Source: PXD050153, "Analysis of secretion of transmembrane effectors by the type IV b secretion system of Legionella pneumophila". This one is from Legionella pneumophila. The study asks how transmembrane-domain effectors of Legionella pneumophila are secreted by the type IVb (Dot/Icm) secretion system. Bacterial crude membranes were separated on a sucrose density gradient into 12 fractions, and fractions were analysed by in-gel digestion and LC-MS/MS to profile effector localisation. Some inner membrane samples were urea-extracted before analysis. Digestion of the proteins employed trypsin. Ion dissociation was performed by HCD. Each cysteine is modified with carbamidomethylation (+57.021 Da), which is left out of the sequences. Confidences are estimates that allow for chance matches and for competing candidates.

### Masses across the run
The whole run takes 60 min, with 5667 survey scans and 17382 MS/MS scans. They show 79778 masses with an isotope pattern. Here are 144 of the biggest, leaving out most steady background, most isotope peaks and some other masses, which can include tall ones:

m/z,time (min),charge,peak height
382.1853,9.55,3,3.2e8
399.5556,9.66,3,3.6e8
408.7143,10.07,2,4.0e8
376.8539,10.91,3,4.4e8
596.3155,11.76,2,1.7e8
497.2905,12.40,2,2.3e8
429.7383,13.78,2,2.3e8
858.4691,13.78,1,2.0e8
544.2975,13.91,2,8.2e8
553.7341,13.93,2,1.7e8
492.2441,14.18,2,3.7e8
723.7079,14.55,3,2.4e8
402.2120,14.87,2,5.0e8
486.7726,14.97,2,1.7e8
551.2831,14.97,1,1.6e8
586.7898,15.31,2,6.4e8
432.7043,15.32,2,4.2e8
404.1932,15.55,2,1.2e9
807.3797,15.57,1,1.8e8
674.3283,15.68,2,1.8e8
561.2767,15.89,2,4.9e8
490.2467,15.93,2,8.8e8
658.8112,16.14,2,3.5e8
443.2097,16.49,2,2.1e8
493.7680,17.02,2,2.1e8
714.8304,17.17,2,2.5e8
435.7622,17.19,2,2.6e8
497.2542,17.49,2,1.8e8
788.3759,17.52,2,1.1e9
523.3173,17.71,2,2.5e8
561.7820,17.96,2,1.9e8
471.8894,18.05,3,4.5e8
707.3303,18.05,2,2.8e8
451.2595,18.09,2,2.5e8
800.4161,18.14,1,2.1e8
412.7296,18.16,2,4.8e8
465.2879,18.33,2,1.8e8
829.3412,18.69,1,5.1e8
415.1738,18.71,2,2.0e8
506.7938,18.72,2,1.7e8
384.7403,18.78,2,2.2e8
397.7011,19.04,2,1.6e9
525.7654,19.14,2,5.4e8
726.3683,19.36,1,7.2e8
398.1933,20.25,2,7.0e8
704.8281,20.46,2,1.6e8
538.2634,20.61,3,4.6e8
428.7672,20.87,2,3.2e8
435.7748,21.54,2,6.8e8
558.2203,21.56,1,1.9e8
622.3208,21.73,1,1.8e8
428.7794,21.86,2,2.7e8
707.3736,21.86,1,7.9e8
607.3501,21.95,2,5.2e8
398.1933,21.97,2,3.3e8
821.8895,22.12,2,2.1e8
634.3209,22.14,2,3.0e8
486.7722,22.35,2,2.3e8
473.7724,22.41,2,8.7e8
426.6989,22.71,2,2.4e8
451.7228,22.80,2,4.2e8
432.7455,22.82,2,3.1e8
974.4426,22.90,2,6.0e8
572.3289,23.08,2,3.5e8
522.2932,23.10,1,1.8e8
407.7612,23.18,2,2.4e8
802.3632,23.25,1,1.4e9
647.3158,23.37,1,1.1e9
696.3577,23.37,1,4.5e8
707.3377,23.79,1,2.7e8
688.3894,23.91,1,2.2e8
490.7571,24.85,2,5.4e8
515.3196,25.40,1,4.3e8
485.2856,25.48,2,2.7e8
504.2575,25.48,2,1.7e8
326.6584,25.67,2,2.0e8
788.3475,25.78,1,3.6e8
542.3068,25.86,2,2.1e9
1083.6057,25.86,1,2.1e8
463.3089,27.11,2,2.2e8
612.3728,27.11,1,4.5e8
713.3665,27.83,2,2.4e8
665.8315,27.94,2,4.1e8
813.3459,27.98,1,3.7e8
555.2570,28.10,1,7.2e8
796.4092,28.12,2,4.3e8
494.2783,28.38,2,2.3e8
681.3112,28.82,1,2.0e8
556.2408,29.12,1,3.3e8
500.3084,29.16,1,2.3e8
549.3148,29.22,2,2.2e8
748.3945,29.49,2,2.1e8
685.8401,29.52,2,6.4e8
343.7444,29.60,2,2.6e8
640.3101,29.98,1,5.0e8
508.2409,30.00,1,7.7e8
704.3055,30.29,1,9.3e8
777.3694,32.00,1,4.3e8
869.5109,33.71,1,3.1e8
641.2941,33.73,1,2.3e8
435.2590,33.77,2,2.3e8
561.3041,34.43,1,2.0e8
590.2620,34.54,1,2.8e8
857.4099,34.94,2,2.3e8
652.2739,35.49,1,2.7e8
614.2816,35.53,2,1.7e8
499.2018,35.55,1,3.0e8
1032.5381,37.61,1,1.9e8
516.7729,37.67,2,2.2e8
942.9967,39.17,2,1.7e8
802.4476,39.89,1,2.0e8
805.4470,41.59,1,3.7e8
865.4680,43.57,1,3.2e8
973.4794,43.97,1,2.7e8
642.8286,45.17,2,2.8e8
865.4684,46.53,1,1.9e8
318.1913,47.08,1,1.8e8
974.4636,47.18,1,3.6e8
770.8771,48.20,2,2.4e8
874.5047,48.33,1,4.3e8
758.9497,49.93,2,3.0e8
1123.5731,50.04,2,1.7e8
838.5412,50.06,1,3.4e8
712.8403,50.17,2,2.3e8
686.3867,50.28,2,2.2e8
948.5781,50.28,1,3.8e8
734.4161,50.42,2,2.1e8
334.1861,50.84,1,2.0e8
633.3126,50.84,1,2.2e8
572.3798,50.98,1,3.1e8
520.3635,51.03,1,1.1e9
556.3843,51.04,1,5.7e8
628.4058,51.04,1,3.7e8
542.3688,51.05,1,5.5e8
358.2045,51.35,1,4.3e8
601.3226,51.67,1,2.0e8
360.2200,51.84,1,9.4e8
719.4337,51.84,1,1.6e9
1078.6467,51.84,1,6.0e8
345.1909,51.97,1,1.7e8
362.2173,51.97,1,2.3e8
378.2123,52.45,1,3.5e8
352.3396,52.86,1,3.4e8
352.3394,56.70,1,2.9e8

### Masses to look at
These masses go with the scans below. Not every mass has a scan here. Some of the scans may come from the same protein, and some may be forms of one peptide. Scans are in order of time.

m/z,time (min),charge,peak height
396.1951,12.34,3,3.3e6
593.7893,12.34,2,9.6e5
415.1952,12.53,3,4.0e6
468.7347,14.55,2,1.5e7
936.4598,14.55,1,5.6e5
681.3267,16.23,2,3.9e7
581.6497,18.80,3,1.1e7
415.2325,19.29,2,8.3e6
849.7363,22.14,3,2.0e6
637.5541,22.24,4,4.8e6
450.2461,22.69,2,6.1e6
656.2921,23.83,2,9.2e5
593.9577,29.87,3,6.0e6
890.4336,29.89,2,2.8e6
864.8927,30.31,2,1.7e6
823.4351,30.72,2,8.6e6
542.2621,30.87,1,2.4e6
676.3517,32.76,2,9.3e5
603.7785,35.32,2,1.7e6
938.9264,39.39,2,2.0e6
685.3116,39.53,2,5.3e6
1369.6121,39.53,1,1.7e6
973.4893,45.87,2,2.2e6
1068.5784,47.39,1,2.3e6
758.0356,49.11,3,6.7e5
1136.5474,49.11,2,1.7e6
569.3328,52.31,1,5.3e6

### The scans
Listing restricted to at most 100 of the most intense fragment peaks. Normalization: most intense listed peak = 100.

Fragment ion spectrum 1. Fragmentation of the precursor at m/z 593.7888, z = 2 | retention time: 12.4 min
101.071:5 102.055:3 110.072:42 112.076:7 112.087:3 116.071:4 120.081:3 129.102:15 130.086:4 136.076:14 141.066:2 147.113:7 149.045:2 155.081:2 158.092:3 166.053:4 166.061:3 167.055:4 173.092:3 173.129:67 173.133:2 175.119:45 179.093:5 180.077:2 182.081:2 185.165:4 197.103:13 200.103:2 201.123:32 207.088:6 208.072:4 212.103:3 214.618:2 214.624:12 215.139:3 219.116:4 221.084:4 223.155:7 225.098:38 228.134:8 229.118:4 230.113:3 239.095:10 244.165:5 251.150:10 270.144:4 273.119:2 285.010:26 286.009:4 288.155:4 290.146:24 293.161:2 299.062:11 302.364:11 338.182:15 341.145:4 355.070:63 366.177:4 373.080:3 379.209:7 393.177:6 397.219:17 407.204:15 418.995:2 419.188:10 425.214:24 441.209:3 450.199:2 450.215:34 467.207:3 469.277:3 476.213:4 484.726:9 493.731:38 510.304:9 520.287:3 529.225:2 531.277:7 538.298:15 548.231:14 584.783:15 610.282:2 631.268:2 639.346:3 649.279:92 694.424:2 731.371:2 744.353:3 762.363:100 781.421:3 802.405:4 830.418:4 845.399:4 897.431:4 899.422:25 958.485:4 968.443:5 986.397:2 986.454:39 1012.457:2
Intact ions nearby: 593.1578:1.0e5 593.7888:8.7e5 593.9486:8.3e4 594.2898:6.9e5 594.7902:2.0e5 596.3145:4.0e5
Likeliest peptide: SLSHLTEEDR
How sure: 0.99
Protein: C-type cytochrome (JBK99_13805, A0AAN5TC03)
Peak labels: immonium E 102.055; immonium H 110.072; immonium R-NH3 112.087; y1-NH3 158.092; a2 173.129; y1 175.119; int SH-CO 197.103; b2 201.123; int SH-H2O 207.088; int LT 215.139; int HL-CO 223.155; int SH 225.098; int HL 251.150; b3-H2O 270.144; y2-NH3 273.119; b3 288.155; y2 290.146; int LSH 338.182; a4 397.219; b4-H2O 407.204; y3 419.188; b4 425.214; y7-H2O++ 441.209; y7++ 450.215; y8-H2O++ 484.726; y8++ 493.731; a5 510.304; b5-H2O 520.287; b5 538.298; y4 548.231; prec-H2O++ 584.783; y5-H2O 631.268; b6 639.346; y5 649.279; y6-H2O 744.353; y6 762.363; b8 897.431; y7 899.422; y8-H2O 968.443; y8 986.454; b9 1012.457

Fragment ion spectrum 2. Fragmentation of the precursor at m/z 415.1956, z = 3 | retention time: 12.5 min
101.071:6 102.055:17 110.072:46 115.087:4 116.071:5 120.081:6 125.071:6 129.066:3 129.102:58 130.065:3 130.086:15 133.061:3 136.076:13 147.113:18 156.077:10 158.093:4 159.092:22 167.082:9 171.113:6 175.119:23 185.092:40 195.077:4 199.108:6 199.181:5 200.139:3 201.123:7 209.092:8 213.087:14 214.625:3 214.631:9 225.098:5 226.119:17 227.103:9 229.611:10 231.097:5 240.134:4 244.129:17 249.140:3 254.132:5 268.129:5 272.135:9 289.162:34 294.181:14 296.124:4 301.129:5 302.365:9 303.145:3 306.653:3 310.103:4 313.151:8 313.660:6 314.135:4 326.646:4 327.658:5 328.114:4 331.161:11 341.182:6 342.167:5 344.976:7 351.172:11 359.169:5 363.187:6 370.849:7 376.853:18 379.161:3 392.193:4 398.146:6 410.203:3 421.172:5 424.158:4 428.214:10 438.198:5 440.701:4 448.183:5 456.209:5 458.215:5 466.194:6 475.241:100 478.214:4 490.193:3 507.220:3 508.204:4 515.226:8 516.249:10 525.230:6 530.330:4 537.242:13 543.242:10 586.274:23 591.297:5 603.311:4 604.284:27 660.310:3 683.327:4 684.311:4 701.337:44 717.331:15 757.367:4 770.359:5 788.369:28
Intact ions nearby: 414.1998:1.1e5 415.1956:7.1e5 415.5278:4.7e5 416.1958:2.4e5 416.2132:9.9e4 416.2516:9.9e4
Likeliest peptide: DPDKSPEWNR
How sure: 0.99
Protein: C-type cytochrome (JBK99_13805, A0AAN5TC03)
Peak labels: immonium E 102.055; y1-NH3 158.093; immonium W 159.092; y1 175.119; a2 185.092; b2-H2O 195.077; int PE-CO 199.108; int PE-H2O 209.092; b2 213.087; int PE 227.103; y3-NH3++ 229.611; int DK 244.129; y2-NH3 272.135; y2 289.162; int SPE-H2O 296.124; int WN 301.129; b3-H2O 310.103; int DKS-H2O 313.151; int SPE 314.135; b3 328.114; int DKS 331.161; int PDK 341.182; y5-H2O++ 342.167; y5++ 351.172; y9+++ 376.853; a4 428.214; b4-H2O 438.198; b4 456.209; y3-NH3 458.215; y3 475.241; b8++ 478.214; y8++ 516.249; b5-H2O 525.230; b5 543.242; y4-H2O 586.274; y4 604.284; y5-H2O 683.327; y5-NH3 684.311; y5 701.337; y6-H2O 770.359; y6 788.369

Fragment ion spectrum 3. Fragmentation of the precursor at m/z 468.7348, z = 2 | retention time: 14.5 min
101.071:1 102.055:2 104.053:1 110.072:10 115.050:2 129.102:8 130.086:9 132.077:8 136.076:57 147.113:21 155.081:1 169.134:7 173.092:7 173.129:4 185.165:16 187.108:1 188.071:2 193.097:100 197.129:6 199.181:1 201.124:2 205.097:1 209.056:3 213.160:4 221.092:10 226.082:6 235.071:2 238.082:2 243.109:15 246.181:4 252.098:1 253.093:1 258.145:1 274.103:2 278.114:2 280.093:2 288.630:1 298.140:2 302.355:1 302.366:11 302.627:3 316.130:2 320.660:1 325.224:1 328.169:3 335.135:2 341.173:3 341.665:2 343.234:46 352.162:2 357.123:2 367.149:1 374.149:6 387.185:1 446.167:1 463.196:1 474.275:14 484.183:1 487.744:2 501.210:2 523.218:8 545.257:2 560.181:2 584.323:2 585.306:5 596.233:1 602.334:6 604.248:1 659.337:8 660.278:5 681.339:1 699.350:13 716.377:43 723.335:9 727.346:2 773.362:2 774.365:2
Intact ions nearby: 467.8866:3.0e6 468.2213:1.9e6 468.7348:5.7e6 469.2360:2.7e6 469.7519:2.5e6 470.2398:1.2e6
Likeliest peptide: GYNQMPVK
How sure: 0.99
Protein: C-type cytochrome (JBK99_13805, A0AAN5TC03)
Peak labels: immonium Q 101.071; immonium M 104.053; y1-H2O 129.102; y1-NH3 130.086; immonium Y 136.076; y1 147.113; int PV-CO 169.134; a2 193.097; int PV 197.129; b2 221.092; int NQ 243.109; y2 246.181; int YN 278.114; y3-H2O 325.224; int MPV 328.169; b3 335.135; y3 343.234; int NQM 374.149; b4-NH3 446.167; b4 463.196; y4 474.275; y5-NH3 585.306; y5 602.334; y6-NH3 699.350; y6 716.377

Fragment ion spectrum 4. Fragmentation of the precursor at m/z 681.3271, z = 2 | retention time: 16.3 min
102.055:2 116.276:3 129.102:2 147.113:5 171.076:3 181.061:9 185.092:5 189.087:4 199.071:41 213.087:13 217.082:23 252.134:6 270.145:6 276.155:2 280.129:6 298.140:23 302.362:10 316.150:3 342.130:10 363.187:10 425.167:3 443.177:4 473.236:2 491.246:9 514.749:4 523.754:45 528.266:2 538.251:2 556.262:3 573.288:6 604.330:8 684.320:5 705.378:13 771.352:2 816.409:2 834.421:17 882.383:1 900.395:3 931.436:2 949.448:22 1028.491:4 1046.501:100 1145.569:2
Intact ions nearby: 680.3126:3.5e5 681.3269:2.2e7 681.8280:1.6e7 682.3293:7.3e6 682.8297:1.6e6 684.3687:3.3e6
Likeliest peptide: ESVPDETLQSEK
How sure: 0.99
Protein: C-type cytochrome (JBK99_13805, A0AAN5TC03)
Peak labels: a1 102.055; y1-H2O 129.102; y1 147.113; int PD-CO 185.092; a2 189.087; b2-H2O 199.071; int PD 213.087; b2 217.082; y2 276.155; b3-H2O 298.140; b3 316.150; int PDE 342.130; y3 363.187; int PDET 443.177; y4-H2O 473.236; y4 491.246; y9-H2O++ 514.749; y9++ 523.754; int PDETL 556.262; y10++ 573.288; y5 604.330; int PDETLQ 684.320; y6 705.378; y7-H2O 816.409; y7 834.421; y8-H2O 931.436; y8 949.448; y9-H2O 1028.491; y9 1046.501; y10 1145.569

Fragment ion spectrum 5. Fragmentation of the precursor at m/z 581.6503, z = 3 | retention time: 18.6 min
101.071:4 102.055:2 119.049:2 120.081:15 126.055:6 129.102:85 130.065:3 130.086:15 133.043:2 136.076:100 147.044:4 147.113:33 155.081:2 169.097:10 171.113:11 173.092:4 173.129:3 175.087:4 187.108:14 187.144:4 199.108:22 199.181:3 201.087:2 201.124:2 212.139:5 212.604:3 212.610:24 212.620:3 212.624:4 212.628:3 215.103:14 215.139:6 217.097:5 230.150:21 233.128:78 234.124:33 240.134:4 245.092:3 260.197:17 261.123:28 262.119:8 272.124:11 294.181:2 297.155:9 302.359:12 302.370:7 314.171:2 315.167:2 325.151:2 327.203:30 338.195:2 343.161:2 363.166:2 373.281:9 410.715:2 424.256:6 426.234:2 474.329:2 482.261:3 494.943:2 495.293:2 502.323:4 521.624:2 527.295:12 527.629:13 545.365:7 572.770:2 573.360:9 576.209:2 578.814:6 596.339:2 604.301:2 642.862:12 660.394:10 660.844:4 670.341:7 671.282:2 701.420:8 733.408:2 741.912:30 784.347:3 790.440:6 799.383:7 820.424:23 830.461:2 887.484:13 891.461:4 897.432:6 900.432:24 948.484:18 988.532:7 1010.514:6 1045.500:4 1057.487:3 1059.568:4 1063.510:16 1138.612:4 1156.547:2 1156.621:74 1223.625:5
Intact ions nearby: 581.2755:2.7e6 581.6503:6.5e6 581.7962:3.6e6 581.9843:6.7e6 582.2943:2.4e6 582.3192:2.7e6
Likeliest peptide: YPPTKPATGEQAELIK
How sure: 0.99
Protein: C-type cytochrome (JBK99_13805, A0AAN5TC03)
Peak labels: immonium Q 101.071; immonium E 102.055; y1-H2O 129.102; y1-NH3 130.086; immonium Y 136.076; y1 147.113; int AT-H2O 155.081; int PA 169.097; int PT-CO 171.113; int AT 173.092; y3++ 187.144; int PT 199.108; int AE 201.087; int TK-H2O 212.139; int TK 230.150; a2 233.128; y2 260.197; b2 261.123; int AEL 314.171; int PTK 327.203; y3 373.281; int PPTK 424.256; y14+++ 494.943; int PTKPA 495.293; y4 502.323; y15+++ 527.295; y15+++ 13C 527.629; y5 573.360; y11++ 578.814; int PTKPAT 596.339; y12++ 642.862; y6 701.420; y14++ 741.912; y15++ 790.440; y7 830.461; y8 887.484; y9 988.532; y10 1059.568; y11-H2O 1138.612; y11 1156.621

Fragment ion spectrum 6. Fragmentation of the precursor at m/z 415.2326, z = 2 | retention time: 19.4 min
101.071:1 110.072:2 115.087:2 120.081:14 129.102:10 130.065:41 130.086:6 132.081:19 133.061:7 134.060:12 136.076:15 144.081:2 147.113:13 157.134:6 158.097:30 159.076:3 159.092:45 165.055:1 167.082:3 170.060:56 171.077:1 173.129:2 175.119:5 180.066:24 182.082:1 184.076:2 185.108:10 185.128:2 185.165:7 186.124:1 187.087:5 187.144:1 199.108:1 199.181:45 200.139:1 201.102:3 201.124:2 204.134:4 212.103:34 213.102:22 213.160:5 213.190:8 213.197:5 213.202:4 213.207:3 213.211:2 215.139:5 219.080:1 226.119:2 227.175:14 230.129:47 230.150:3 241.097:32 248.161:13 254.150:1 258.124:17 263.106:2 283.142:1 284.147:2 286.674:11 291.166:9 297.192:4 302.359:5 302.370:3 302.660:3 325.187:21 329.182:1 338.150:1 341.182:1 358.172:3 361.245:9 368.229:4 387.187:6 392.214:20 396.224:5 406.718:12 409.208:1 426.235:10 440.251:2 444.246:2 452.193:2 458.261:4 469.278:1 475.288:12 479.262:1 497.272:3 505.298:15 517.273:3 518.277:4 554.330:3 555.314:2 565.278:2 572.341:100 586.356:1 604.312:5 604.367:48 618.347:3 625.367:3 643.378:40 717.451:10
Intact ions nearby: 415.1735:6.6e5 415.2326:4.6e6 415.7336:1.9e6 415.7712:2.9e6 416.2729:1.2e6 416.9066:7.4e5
Likeliest peptide: WAPNITK
How sure: 0.99
Protein: C-type cytochrome (JBK99_13805, A0AAN5TC03)
Peak labels: y1-H2O 129.102; y1-NH3 130.086; y1 147.113; immonium W 159.092; a2 230.129; y2-H2O 230.150; y2 248.161; b2 258.124; int APN 283.142; y5++ 286.674; int PNI 325.187; int NIT 329.182; y3 361.245; int APNI 396.224; prec-NH3++ 406.718; int PNIT 426.235; b4-NH3 452.193; y4-NH3 458.261; y4 475.288; y5-H2O 554.330; y5-NH3 555.314; b5-NH3 565.278; y5 572.341; y6-H2O 625.367; y6 643.378

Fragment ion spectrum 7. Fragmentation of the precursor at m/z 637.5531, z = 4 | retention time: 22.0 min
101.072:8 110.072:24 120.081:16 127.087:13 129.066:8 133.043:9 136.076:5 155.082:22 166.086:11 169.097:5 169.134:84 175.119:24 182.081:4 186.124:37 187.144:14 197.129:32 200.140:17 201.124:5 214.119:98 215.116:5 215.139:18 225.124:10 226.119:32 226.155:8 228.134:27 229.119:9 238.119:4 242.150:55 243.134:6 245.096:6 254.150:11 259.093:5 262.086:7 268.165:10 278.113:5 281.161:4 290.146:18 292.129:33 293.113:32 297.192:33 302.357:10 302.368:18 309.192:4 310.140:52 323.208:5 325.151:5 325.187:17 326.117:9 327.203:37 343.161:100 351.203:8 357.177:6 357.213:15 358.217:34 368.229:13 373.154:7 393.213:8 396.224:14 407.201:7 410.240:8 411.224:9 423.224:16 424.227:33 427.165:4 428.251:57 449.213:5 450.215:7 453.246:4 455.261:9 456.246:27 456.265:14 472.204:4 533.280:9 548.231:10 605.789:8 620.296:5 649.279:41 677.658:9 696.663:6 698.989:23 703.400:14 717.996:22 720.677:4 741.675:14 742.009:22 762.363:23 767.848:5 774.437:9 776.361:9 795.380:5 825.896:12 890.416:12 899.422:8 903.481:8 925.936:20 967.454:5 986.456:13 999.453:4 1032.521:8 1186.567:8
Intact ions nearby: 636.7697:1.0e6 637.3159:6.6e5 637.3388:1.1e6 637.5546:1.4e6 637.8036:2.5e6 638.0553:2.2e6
Against scan 1, this peptide measures about 1360.62 Da heavier. Recurring here: that scan's y1, y2, y4, y5, y6, y7, y7++ and y8.
Likeliest peptide: AGPVAGPM(+15.99)AEVNHNSLSHLTEEDR
How sure: 0.99
Protein: C-type cytochrome (JBK99_13805, A0AAN5TC03)
Peak labels: a2 101.072; immonium H 110.072; b2 129.066; y1 175.119; b3 226.119; int VAG 228.134; int GPV 254.150; int PVA 268.165; y2 290.146; a4 297.192; int EVN-H2O 325.151; b4 325.187; int EVN 343.161; a5 368.229; int AGPM(+15.99) 373.154; b5 396.224; y7++ 450.215; b6 453.246; y4 548.231; y5 649.279; y18+++ 698.989; y19+++ 717.996; y20+++ 741.675; y20+++ 13C 742.009; y6 762.363; y13-NH3++ 767.848; y13++ 776.361; y14++ 825.896; y15++ 890.416; y7 899.422; y16++ 925.936; y17-CH4SO++ 967.454; y8 986.456; y17++ 999.453; y10 1186.567

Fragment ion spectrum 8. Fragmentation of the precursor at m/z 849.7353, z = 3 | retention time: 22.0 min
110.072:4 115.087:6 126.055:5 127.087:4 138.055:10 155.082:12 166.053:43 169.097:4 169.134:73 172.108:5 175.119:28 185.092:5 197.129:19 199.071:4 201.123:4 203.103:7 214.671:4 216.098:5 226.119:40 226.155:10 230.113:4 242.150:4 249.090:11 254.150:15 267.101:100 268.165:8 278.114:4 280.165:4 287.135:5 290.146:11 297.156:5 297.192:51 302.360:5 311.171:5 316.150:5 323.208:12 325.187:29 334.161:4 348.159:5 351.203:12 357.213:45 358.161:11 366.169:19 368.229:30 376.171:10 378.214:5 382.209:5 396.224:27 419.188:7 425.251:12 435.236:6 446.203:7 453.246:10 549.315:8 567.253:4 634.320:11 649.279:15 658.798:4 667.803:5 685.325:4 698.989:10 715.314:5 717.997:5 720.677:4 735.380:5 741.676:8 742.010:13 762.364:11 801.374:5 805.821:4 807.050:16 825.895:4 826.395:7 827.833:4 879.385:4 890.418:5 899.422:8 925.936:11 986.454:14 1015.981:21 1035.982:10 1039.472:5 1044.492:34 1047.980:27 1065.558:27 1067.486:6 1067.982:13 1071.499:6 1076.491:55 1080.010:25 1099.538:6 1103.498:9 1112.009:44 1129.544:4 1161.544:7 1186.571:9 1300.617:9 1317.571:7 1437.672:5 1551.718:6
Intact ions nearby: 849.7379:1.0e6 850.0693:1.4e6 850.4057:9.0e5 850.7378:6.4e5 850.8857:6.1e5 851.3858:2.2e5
Same neutral mass as scan 7, in a different charge state and at about the same time. Shared peaks include that scan's y5, y6, y7, y8, y10, y14++, y15++ and y16++.
Likeliest peptide: AGPVAGPM(+15.99)AEVNHNSLSHLTEEDR
How sure: 0.99
Protein: C-type cytochrome (JBK99_13805, A0AAN5TC03)
Peak labels: immonium H 110.072; y1 175.119; b3 226.119; int GPV 254.150; int PVA 268.165; y2 290.146; a4 297.192; b4 325.187; a5 368.229; b5-H2O 378.214; b5 396.224; y3 419.188; a6 425.251; b6-H2O 435.236; b6 453.246; y5 649.279; y6 762.364; y22+++ 807.050; y14++ 825.895; y14++ 13C 826.395; y15++ 890.418; y7 899.422; y16++ 925.936; y8 986.454; y18-CH4SO++ 1015.981; y18-NH3++ 1039.472; y19-CH4SO++ 1044.492; y18++ 1047.980; y19-H2O++ 1067.486; y19-NH3++ 1067.982; y19++ 1076.491; y20-CH4SO++ 1080.010; y9 1099.538; y20-NH3++ 1103.498; y20++ 1112.009; y21-CH4SO++ 1129.544; y21++ 1161.544; y10 1186.571; y11 1300.617; y12 1437.672; y13 1551.718

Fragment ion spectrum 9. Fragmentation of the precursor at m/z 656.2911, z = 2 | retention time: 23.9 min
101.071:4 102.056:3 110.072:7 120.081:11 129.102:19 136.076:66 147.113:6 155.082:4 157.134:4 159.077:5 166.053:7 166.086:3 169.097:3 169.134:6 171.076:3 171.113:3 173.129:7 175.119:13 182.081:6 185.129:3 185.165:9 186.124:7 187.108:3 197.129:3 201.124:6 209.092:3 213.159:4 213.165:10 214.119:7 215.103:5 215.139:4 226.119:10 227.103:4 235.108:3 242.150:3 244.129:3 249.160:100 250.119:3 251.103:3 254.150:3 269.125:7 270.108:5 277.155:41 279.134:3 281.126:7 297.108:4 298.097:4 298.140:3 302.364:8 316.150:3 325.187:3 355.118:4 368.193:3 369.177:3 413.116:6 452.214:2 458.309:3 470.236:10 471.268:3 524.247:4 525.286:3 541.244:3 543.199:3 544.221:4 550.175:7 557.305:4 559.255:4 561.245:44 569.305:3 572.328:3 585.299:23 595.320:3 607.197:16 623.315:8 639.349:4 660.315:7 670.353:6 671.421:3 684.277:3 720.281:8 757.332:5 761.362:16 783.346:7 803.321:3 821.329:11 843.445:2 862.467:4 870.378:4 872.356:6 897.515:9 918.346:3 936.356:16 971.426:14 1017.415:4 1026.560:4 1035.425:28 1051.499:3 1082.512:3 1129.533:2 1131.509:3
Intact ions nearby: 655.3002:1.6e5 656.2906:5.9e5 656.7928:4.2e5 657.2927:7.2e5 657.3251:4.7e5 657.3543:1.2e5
Likeliest peptide: YIVDTLGHCSM(+15.99)
How sure: 0.99
Protein: C-type cytochrome (JBK99_13805, A0AAN5TC03)
Peak labels: y1-CH4SO 102.056; immonium H 110.072; immonium Y 136.076; y1 166.053; int LG 171.113; int IV-CO 185.165; int VD-CO 187.108; int TL-H2O 197.129; int IV 213.159; int VD 215.103; int TL 215.139; a2 249.160; b2 277.155; int HC 298.097; int VDT-H2O 298.140; int VDT 316.150; int GHC 355.118; y3 413.116; y5-CH4SO 543.199; y4 550.175; y5 607.197; y6 720.281; y7-CH4SO 757.332; y7-H2O 803.321; y7 821.329; y8-CH4SO 872.356; y8-H2O 918.346; y8 936.356; y9-CH4SO 971.426; y9-H2O 1017.415; y9 1035.425

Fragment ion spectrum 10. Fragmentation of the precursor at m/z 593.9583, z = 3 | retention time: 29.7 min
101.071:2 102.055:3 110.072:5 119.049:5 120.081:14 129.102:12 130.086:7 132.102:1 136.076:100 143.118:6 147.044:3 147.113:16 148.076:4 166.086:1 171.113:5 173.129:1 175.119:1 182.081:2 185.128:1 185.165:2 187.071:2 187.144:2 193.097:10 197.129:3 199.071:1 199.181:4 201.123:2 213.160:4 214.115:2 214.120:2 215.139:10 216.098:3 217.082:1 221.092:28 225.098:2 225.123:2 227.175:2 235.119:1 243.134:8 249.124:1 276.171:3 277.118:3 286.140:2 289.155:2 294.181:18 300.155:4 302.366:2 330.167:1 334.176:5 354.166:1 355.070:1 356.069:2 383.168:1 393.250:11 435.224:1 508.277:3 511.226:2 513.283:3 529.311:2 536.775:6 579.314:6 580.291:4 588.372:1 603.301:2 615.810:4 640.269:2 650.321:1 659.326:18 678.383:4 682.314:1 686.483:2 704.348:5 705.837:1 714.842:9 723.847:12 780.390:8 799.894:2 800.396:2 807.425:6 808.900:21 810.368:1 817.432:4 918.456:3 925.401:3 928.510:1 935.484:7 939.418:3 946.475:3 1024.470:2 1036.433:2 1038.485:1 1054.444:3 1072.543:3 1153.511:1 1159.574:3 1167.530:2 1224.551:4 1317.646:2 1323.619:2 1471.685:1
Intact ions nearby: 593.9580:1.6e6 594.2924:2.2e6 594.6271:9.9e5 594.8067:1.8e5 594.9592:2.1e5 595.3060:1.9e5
Likeliest peptide: YGLESASHQEVADVFK
How sure: 0.99
Protein: C-type cytochrome (JBK99_13805, A0AAN5TC03)
Peak labels: immonium Q 101.071; immonium E 102.055; immonium H 110.072; immonium F 120.081; y1-H2O 129.102; y1-NH3 130.086; immonium Y 136.076; int GL-CO 143.118; y1 147.113; int GL 171.113; int AD 187.071; a2 193.097; y3++ 197.129; int ES-H2O 199.071; int LE-CO 215.139; int ES 217.082; b2 221.092; int SH 225.098; int LE-H2O 225.123; int LE 243.134; y2-H2O 276.171; int VAD 286.140; y2 294.181; int GLE 300.155; int LES 330.167; b3 334.176; int SASH 383.168; y3 393.250; y4 508.277; y9++ 536.775; y5 579.314; y10++ 580.291; y11++ 615.810; y12-H2O++ 650.321; y12++ 659.326; y6 678.383; y13-H2O++ 714.842; y13++ 723.847; y14++ 780.390; y15-H2O++ 799.894; y15-H2O++ 13C 800.396; y7 807.425; y15++ 808.900; y8-NH3 918.456; y8 935.484; y9 1072.543; y10 1159.574; y12 1317.646

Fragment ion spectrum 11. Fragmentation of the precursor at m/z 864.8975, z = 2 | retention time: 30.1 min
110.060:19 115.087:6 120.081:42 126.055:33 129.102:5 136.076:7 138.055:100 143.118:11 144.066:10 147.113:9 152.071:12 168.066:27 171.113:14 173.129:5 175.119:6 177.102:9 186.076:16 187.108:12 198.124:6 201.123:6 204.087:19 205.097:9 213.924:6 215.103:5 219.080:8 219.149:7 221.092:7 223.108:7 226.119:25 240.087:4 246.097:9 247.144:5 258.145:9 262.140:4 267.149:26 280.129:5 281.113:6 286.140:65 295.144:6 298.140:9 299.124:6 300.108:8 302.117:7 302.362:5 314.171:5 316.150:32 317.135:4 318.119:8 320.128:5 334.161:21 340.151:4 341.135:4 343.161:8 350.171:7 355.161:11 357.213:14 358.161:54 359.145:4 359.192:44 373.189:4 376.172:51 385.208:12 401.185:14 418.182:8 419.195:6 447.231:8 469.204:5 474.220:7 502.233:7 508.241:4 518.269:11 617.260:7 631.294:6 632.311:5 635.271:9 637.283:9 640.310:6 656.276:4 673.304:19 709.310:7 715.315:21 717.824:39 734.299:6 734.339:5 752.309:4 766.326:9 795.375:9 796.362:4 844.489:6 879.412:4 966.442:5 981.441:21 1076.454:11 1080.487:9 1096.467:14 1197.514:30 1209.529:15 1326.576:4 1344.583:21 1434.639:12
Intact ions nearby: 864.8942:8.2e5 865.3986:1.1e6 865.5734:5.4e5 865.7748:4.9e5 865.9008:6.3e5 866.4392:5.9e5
Likeliest peptide: FFPQENSIEYDPDK
How sure: 0.90
Protein: C-type cytochrome (JBK99_13805, A0AAN5TC03)
Peak labels: immonium F 120.081; y1-H2O 129.102; immonium Y 136.076; y1 147.113; y2 262.140; a2 267.149; b2 295.144; y3 359.192; y4 474.220; b5-H2O 631.294; y5 637.283; y12-NH3++ 709.310; y12++ 717.824; y6 766.326; y7 879.412; y8 966.442; y9 1080.487; y10 1209.529; y12 1434.639

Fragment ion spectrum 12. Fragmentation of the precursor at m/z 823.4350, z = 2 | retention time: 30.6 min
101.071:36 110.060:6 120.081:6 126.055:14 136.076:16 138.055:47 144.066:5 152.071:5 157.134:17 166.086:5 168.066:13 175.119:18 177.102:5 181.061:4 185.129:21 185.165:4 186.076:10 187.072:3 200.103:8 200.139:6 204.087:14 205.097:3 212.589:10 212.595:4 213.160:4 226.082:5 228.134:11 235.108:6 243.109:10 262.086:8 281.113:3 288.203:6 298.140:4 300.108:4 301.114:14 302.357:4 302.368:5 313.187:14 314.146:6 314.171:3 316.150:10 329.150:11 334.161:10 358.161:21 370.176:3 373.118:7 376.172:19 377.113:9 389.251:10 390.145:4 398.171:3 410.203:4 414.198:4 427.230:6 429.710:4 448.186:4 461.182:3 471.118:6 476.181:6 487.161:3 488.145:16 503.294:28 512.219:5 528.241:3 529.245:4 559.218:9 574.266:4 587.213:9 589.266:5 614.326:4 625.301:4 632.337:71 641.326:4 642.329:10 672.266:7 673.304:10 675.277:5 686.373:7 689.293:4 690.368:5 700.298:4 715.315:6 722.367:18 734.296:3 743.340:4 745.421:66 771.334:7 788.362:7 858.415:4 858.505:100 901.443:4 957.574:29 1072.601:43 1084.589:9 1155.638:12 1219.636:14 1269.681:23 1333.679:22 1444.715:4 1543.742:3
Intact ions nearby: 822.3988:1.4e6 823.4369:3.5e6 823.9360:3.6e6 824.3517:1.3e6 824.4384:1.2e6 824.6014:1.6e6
Likeliest peptide: IAQNM(+15.99)DVLIENTIR
How sure: 0.99
Protein: C-type cytochrome (JBK99_13805, A0AAN5TC03)
Peak labels: immonium Q 101.071; a2 157.134; y1 175.119; b2 185.129; int VL-CO 185.165; int AQ 200.103; int VL 213.160; int QN 243.109; int NM(+15.99) 262.086; y2 288.203; b3 313.187; int AQN 314.146; int NM(+15.99)D 377.113; y3 389.251; int QNM(+15.99) 390.145; b4-NH3 410.203; b4 427.230; int AQNM(+15.99) 461.182; int NM(+15.99)DV 476.181; y4 503.294; b5 574.266; y5-H2O 614.326; y5 632.337; b6-NH3 672.266; b6 689.293; y12-H2O++ 722.367; y6 745.421; b7-NH3 771.334; b7 788.362; y7 858.505; b8 901.443; y8 957.574; y9 1072.601; y10-CH4SO 1155.638; y10 1219.636; y11-CH4SO 1269.681; y11 1333.679; y12-NH3 1444.715

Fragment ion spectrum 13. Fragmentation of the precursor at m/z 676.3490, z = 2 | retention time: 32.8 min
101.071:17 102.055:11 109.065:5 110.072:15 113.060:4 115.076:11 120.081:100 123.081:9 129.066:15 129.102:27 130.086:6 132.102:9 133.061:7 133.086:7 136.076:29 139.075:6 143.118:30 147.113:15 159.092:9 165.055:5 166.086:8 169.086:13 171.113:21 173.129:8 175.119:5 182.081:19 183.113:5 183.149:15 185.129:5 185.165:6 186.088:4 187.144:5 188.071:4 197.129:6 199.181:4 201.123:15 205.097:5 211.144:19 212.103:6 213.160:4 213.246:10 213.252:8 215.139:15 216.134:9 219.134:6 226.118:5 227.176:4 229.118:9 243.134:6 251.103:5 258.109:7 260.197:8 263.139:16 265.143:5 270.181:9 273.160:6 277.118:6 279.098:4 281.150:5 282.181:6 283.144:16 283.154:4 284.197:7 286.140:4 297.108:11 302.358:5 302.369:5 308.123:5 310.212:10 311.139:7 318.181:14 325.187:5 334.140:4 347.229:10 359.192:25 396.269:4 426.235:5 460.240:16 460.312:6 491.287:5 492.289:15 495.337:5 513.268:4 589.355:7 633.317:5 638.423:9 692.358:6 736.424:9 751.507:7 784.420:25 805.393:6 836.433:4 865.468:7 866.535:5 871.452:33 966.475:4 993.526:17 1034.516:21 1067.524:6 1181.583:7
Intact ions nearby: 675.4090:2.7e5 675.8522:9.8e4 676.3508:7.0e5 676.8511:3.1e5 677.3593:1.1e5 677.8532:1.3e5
Likeliest peptide: GLFYSPNITPDK
How sure: 0.99
Protein: C-type cytochrome (JBK99_13805, A0AAN5TC03)
Peak labels: immonium F 120.081; y1-H2O 129.102; y1-NH3 130.086; immonium Y 136.076; a2 143.118; y1 147.113; b2 171.113; b3 318.181; int PNI 325.187; y3 359.192; int PNIT 426.235; y4 460.240; y7 784.420; y8 871.452; y9 1034.516; y10 1181.583

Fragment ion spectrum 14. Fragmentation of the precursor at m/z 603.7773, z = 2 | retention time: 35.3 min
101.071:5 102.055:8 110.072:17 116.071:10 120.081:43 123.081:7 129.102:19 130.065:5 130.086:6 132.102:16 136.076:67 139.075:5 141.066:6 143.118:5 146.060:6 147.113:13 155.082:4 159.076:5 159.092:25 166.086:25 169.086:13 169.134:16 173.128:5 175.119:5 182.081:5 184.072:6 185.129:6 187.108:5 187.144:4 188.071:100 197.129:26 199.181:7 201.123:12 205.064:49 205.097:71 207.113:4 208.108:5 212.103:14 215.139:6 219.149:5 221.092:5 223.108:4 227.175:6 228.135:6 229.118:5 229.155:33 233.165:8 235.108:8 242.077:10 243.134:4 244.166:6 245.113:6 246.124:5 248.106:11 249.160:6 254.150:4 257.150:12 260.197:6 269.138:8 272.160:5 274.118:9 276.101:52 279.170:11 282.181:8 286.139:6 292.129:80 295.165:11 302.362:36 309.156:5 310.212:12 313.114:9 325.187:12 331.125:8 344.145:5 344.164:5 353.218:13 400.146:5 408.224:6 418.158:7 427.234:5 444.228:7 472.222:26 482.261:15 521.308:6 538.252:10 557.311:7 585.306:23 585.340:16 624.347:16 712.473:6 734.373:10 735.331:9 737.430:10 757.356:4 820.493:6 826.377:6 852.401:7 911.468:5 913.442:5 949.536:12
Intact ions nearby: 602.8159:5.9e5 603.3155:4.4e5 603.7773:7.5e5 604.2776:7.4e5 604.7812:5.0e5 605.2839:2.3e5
Likeliest peptide: M(+15.99)GAPVIGDSASW
How sure: 0.99
Protein: C-type cytochrome (JBK99_13805, A0AAN5TC03)
Peak labels: b2-CH4SO 141.066; immonium W 159.092; b2 205.064; y1 205.097; b3-CH4SO 212.103; a3 248.106; y2-H2O 274.118; b3 276.101; int IGD 286.139; y2 292.129; b4-CH4SO 309.156; int PVI 310.212; int GAPV 325.187; int GDSA 331.125; b5-CH4SO 408.224; a5 444.228; b5 472.222; int PVIGD 482.261; b6-CH4SO 521.308; a6 557.311; b6 585.306; y7 735.331; b8 757.356; b9-H2O 826.377; y9-H2O 913.442

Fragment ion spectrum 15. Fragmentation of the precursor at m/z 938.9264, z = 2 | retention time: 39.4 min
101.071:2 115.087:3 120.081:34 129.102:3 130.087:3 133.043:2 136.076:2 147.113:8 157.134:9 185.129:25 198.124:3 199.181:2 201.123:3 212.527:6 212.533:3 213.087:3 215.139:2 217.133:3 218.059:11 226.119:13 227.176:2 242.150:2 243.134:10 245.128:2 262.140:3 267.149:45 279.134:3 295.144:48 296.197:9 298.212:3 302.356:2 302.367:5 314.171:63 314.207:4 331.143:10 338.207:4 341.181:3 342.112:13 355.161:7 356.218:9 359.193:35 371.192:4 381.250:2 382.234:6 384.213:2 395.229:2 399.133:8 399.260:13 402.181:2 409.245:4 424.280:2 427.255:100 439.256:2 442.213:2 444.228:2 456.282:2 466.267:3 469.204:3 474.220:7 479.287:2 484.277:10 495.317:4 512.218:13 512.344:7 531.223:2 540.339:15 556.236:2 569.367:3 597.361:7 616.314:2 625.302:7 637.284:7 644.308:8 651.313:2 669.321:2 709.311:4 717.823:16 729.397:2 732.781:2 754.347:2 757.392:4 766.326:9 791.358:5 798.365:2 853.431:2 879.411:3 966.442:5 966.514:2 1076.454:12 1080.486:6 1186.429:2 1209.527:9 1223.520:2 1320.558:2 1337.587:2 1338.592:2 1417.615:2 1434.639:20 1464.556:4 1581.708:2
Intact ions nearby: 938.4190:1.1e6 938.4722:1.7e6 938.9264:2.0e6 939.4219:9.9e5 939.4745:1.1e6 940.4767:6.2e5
Likeliest peptide: FFFPEENSIEYDPDK
How sure: 0.90
Protein: C-type cytochrome (JBK99_13805, A0AAN5TC03) (or a close relative)
Peak labels: immonium F 120.081; y1-H2O 129.102; y1-NH3 130.087; immonium Y 136.076; y1 147.113; y2 262.140; a2 267.149; b2 295.144; y3-H2O 341.181; y3 359.193; b3 442.213; y4 474.220; y5 637.284; y12-H2O++ 709.311; y6 766.326; y7 879.411; y8 966.442; y9 1080.486; y10 1209.527; b10-NH3 1223.520; y11-H2O 1320.558; y12-H2O 1417.615

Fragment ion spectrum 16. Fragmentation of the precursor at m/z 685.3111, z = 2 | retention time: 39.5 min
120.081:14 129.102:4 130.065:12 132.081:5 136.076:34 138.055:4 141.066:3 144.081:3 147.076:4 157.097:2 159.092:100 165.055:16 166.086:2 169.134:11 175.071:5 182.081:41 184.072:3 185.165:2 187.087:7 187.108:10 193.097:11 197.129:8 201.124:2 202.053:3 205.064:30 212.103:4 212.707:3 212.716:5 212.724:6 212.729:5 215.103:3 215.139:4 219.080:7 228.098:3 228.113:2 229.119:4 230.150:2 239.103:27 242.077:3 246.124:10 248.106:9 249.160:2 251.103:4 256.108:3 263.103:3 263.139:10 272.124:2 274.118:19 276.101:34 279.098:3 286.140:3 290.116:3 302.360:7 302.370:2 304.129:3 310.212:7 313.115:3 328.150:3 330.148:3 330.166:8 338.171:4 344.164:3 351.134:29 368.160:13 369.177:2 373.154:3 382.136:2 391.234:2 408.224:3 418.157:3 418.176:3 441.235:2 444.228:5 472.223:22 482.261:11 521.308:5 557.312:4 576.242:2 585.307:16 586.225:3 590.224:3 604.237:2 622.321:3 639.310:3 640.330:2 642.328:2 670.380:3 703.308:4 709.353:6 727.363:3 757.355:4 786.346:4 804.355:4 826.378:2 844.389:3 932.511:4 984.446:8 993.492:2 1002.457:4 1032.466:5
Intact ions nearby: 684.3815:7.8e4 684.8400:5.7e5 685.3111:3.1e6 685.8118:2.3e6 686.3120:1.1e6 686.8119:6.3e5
Compared with scan 14, the neutral mass is about 163.07 Da heavier. Shared peaks include scan 14's b2, b3, b5, b6 and b8. Moved by the same mass: that scan's y1 to 368.160 (y2 here).
Likeliest peptide: M(+15.99)GAPVIGDSASWY
How sure: 0.99
Protein: C-type cytochrome (JBK99_13805, A0AAN5TC03)
Peak labels: immonium Y 136.076; b2-CH4SO 141.066; immonium W 159.092; int PV-CO 169.134; y1 182.081; int PV 197.129; b2 205.064; b3-CH4SO 212.103; int SW-CO 246.124; a3 248.106; int SW-H2O 256.108; int SW 274.118; b3 276.101; int IGD 286.140; int PVI 310.212; y2 368.160; b4 373.154; b5-CH4SO 408.224; a5 444.228; b5 472.223; int PVIGD 482.261; b6-CH4SO 521.308; a6 557.312; b6 585.307; b7 642.328; b8 757.355; b9-H2O 826.378; b9 844.389; b11-H2O 984.446; b11 1002.457

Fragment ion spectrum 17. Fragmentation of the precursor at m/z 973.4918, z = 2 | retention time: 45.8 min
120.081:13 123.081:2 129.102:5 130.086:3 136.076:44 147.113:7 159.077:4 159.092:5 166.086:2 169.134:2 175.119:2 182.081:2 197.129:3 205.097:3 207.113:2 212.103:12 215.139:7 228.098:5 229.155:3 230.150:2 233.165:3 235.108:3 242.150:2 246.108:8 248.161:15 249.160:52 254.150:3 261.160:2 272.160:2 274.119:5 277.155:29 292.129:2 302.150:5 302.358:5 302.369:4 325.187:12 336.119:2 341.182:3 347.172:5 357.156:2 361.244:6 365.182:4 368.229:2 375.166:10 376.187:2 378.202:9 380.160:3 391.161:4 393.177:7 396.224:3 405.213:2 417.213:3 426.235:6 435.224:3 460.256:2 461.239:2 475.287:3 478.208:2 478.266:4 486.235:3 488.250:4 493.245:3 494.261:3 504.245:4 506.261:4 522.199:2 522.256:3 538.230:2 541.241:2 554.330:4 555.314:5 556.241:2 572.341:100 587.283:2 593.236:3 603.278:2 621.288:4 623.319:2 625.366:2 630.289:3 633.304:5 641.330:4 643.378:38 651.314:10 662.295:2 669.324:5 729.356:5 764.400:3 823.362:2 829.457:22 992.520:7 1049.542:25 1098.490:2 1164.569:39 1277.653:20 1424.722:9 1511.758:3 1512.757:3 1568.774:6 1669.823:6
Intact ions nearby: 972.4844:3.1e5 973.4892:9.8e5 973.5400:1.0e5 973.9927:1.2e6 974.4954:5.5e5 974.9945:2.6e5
Against scan 6, the neutral mass is about 1116.52 Da heavier. Recurring here: that scan's y1, y2, y3, y4, y5 and y6.
Likeliest peptide: YLTGSFIDGYWAPNITK
How sure: 0.99
Protein: C-type cytochrome (JBK99_13805, A0AAN5TC03)
Peak labels: immonium F 120.081; y1-H2O 129.102; y1-NH3 130.086; immonium Y 136.076; y1 147.113; int TG 159.077; immonium W 159.092; int LT-H2O 197.129; int SF-CO 207.113; int PN 212.103; int LT 215.139; int TGS-H2O 228.098; y2-H2O 230.150; int FI-CO 233.165; int SF 235.108; int TGS 246.108; y2 248.161; a2 249.160; int LTG-H2O 254.150; int FI 261.160; int LTG 272.160; int GSF-H2O 274.119; b2 277.155; int GSF 292.129; int PNI 325.187; int DGY 336.119; y3 361.244; int FID 376.187; b3 378.202; int TGSF 393.177; int APNI 396.224; int GSFI 405.213; b4-H2O 417.213; int PNIT 426.235; b4 435.224; y4 475.287; int GYWA 478.208; y8-NH3++ 488.250; a5 494.261; b5-H2O 504.245; int DGYW 522.199; b5 522.256; y5-H2O 554.330; y5-NH3 555.314; y5 572.341; y6-H2O 625.366; a6 641.330; y6 643.378; b6-H2O 651.314; b6 669.324; b7-H2O 764.400; y7 829.457; y8 992.520; y9 1049.542; y10 1164.569; y11 1277.653; y12 1424.722; y13 1511.758; y13 13C 1512.757; y14 1568.774; y15 1669.823

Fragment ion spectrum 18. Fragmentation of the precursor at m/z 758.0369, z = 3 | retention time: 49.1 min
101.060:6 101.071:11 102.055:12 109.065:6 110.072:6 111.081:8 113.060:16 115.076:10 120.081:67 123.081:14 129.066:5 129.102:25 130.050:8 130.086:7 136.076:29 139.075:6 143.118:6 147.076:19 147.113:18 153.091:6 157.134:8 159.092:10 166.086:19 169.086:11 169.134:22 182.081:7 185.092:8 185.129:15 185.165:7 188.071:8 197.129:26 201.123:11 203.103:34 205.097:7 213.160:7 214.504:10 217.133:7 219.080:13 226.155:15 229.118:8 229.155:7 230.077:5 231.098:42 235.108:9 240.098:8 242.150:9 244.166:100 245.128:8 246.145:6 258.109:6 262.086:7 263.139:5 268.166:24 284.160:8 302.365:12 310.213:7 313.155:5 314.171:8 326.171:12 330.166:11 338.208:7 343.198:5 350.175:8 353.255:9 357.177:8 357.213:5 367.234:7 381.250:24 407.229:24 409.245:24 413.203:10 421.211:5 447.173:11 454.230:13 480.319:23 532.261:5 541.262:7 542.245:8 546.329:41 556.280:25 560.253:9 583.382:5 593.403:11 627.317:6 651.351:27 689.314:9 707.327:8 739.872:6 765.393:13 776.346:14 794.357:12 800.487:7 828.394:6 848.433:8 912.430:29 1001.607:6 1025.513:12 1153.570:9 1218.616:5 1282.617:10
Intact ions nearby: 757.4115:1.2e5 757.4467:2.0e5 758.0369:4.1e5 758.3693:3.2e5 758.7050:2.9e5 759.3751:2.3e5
Likeliest peptide: TETDLFSPVEQIM(+15.99)NPFYPK
How sure: 0.99
Protein: C-type cytochrome (JBK99_13805, A0AAN5TC03)
Peak labels: immonium Q 101.071; immonium E 102.055; immonium F 120.081; y1-H2O 129.102; y1-NH3 130.086; immonium Y 136.076; y1 147.113; a2 203.103; y2-H2O 226.155; b2 231.098; y2 244.166; int SPV 284.160; int PVE 326.171; int TDL 330.166; int VEQ 357.177; y3 407.229; int SPVE 413.203; b4 447.173; int PVEQ 454.230; a5 532.261; b5-H2O 542.245; b5 560.253; y5 651.351; b6-H2O 689.314; b6 707.327; y12++ 739.872; y6 765.393; b7-H2O 776.346; b7 794.357; y7-CH4SO 848.433; y7 912.430; y8 1025.513; y9 1153.570; y10-CH4SO 1218.616; y10 1282.617

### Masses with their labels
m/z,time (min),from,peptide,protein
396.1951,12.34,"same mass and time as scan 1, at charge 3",SLSHLTEEDR,C-type cytochrome (A0AAN5TC03)
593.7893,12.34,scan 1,SLSHLTEEDR,C-type cytochrome (A0AAN5TC03)
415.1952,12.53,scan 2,DPDKSPEWNR,C-type cytochrome (A0AAN5TC03)
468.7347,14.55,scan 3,GYNQMPVK,C-type cytochrome (A0AAN5TC03)
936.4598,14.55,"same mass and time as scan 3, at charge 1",GYNQMPVK,C-type cytochrome (A0AAN5TC03)
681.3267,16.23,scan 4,ESVPDETLQSEK,C-type cytochrome (A0AAN5TC03)
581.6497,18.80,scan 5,YPPTKPATGEQAELIK,C-type cytochrome (A0AAN5TC03)
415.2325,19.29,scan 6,WAPNITK,C-type cytochrome (A0AAN5TC03)
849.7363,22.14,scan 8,AGPVAGPM(+15.99)AEVNHNSLSHLTEEDR,C-type cytochrome (A0AAN5TC03)
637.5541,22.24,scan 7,AGPVAGPM(+15.99)AEVNHNSLSHLTEEDR,C-type cytochrome (A0AAN5TC03)
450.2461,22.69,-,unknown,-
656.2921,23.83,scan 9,YIVDTLGHCSM(+15.99),C-type cytochrome (A0AAN5TC03)
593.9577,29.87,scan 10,YGLESASHQEVADVFK,C-type cytochrome (A0AAN5TC03)
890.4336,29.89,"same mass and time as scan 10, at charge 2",YGLESASHQEVADVFK,C-type cytochrome (A0AAN5TC03)
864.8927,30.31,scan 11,FFPQENSIEYDPDK,C-type cytochrome (A0AAN5TC03)
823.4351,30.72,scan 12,IAQNM(+15.99)DVLIENTIR,C-type cytochrome (A0AAN5TC03)
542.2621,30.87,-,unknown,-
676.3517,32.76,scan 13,GLFYSPNITPDK,C-type cytochrome (A0AAN5TC03)
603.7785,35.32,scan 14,M(+15.99)GAPVIGDSASW,C-type cytochrome (A0AAN5TC03)
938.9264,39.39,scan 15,FFFPEENSIEYDPDK,C-type cytochrome (A0AAN5TC03) (or a close relative)
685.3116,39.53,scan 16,M(+15.99)GAPVIGDSASWY,C-type cytochrome (A0AAN5TC03)
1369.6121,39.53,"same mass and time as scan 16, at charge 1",M(+15.99)GAPVIGDSASWY,C-type cytochrome (A0AAN5TC03)
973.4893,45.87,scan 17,YLTGSFIDGYWAPNITK,C-type cytochrome (A0AAN5TC03)
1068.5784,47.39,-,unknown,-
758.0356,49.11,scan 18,TETDLFSPVEQIM(+15.99)NPFYPK,C-type cytochrome (A0AAN5TC03)
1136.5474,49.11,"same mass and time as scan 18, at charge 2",TETDLFSPVEQIM(+15.99)NPFYPK,C-type cytochrome (A0AAN5TC03)
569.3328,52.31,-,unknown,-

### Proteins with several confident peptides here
- Scans 1, 2, 3, 4, 5, 6, 7, 8, 9, 10, 11, 12, 13, 14, 15, 16, 17 and 18: 17 peptides of C-type cytochrome (JBK99_13805, A0AAN5TC03). These scans cover residues 28-39, 50-84, 120-131, 215-235, 238-248, 264-296, 304-327, 374-386, 404-411 and 486-499 of its 537 residues. 1 of the peptides could also come from a close relative.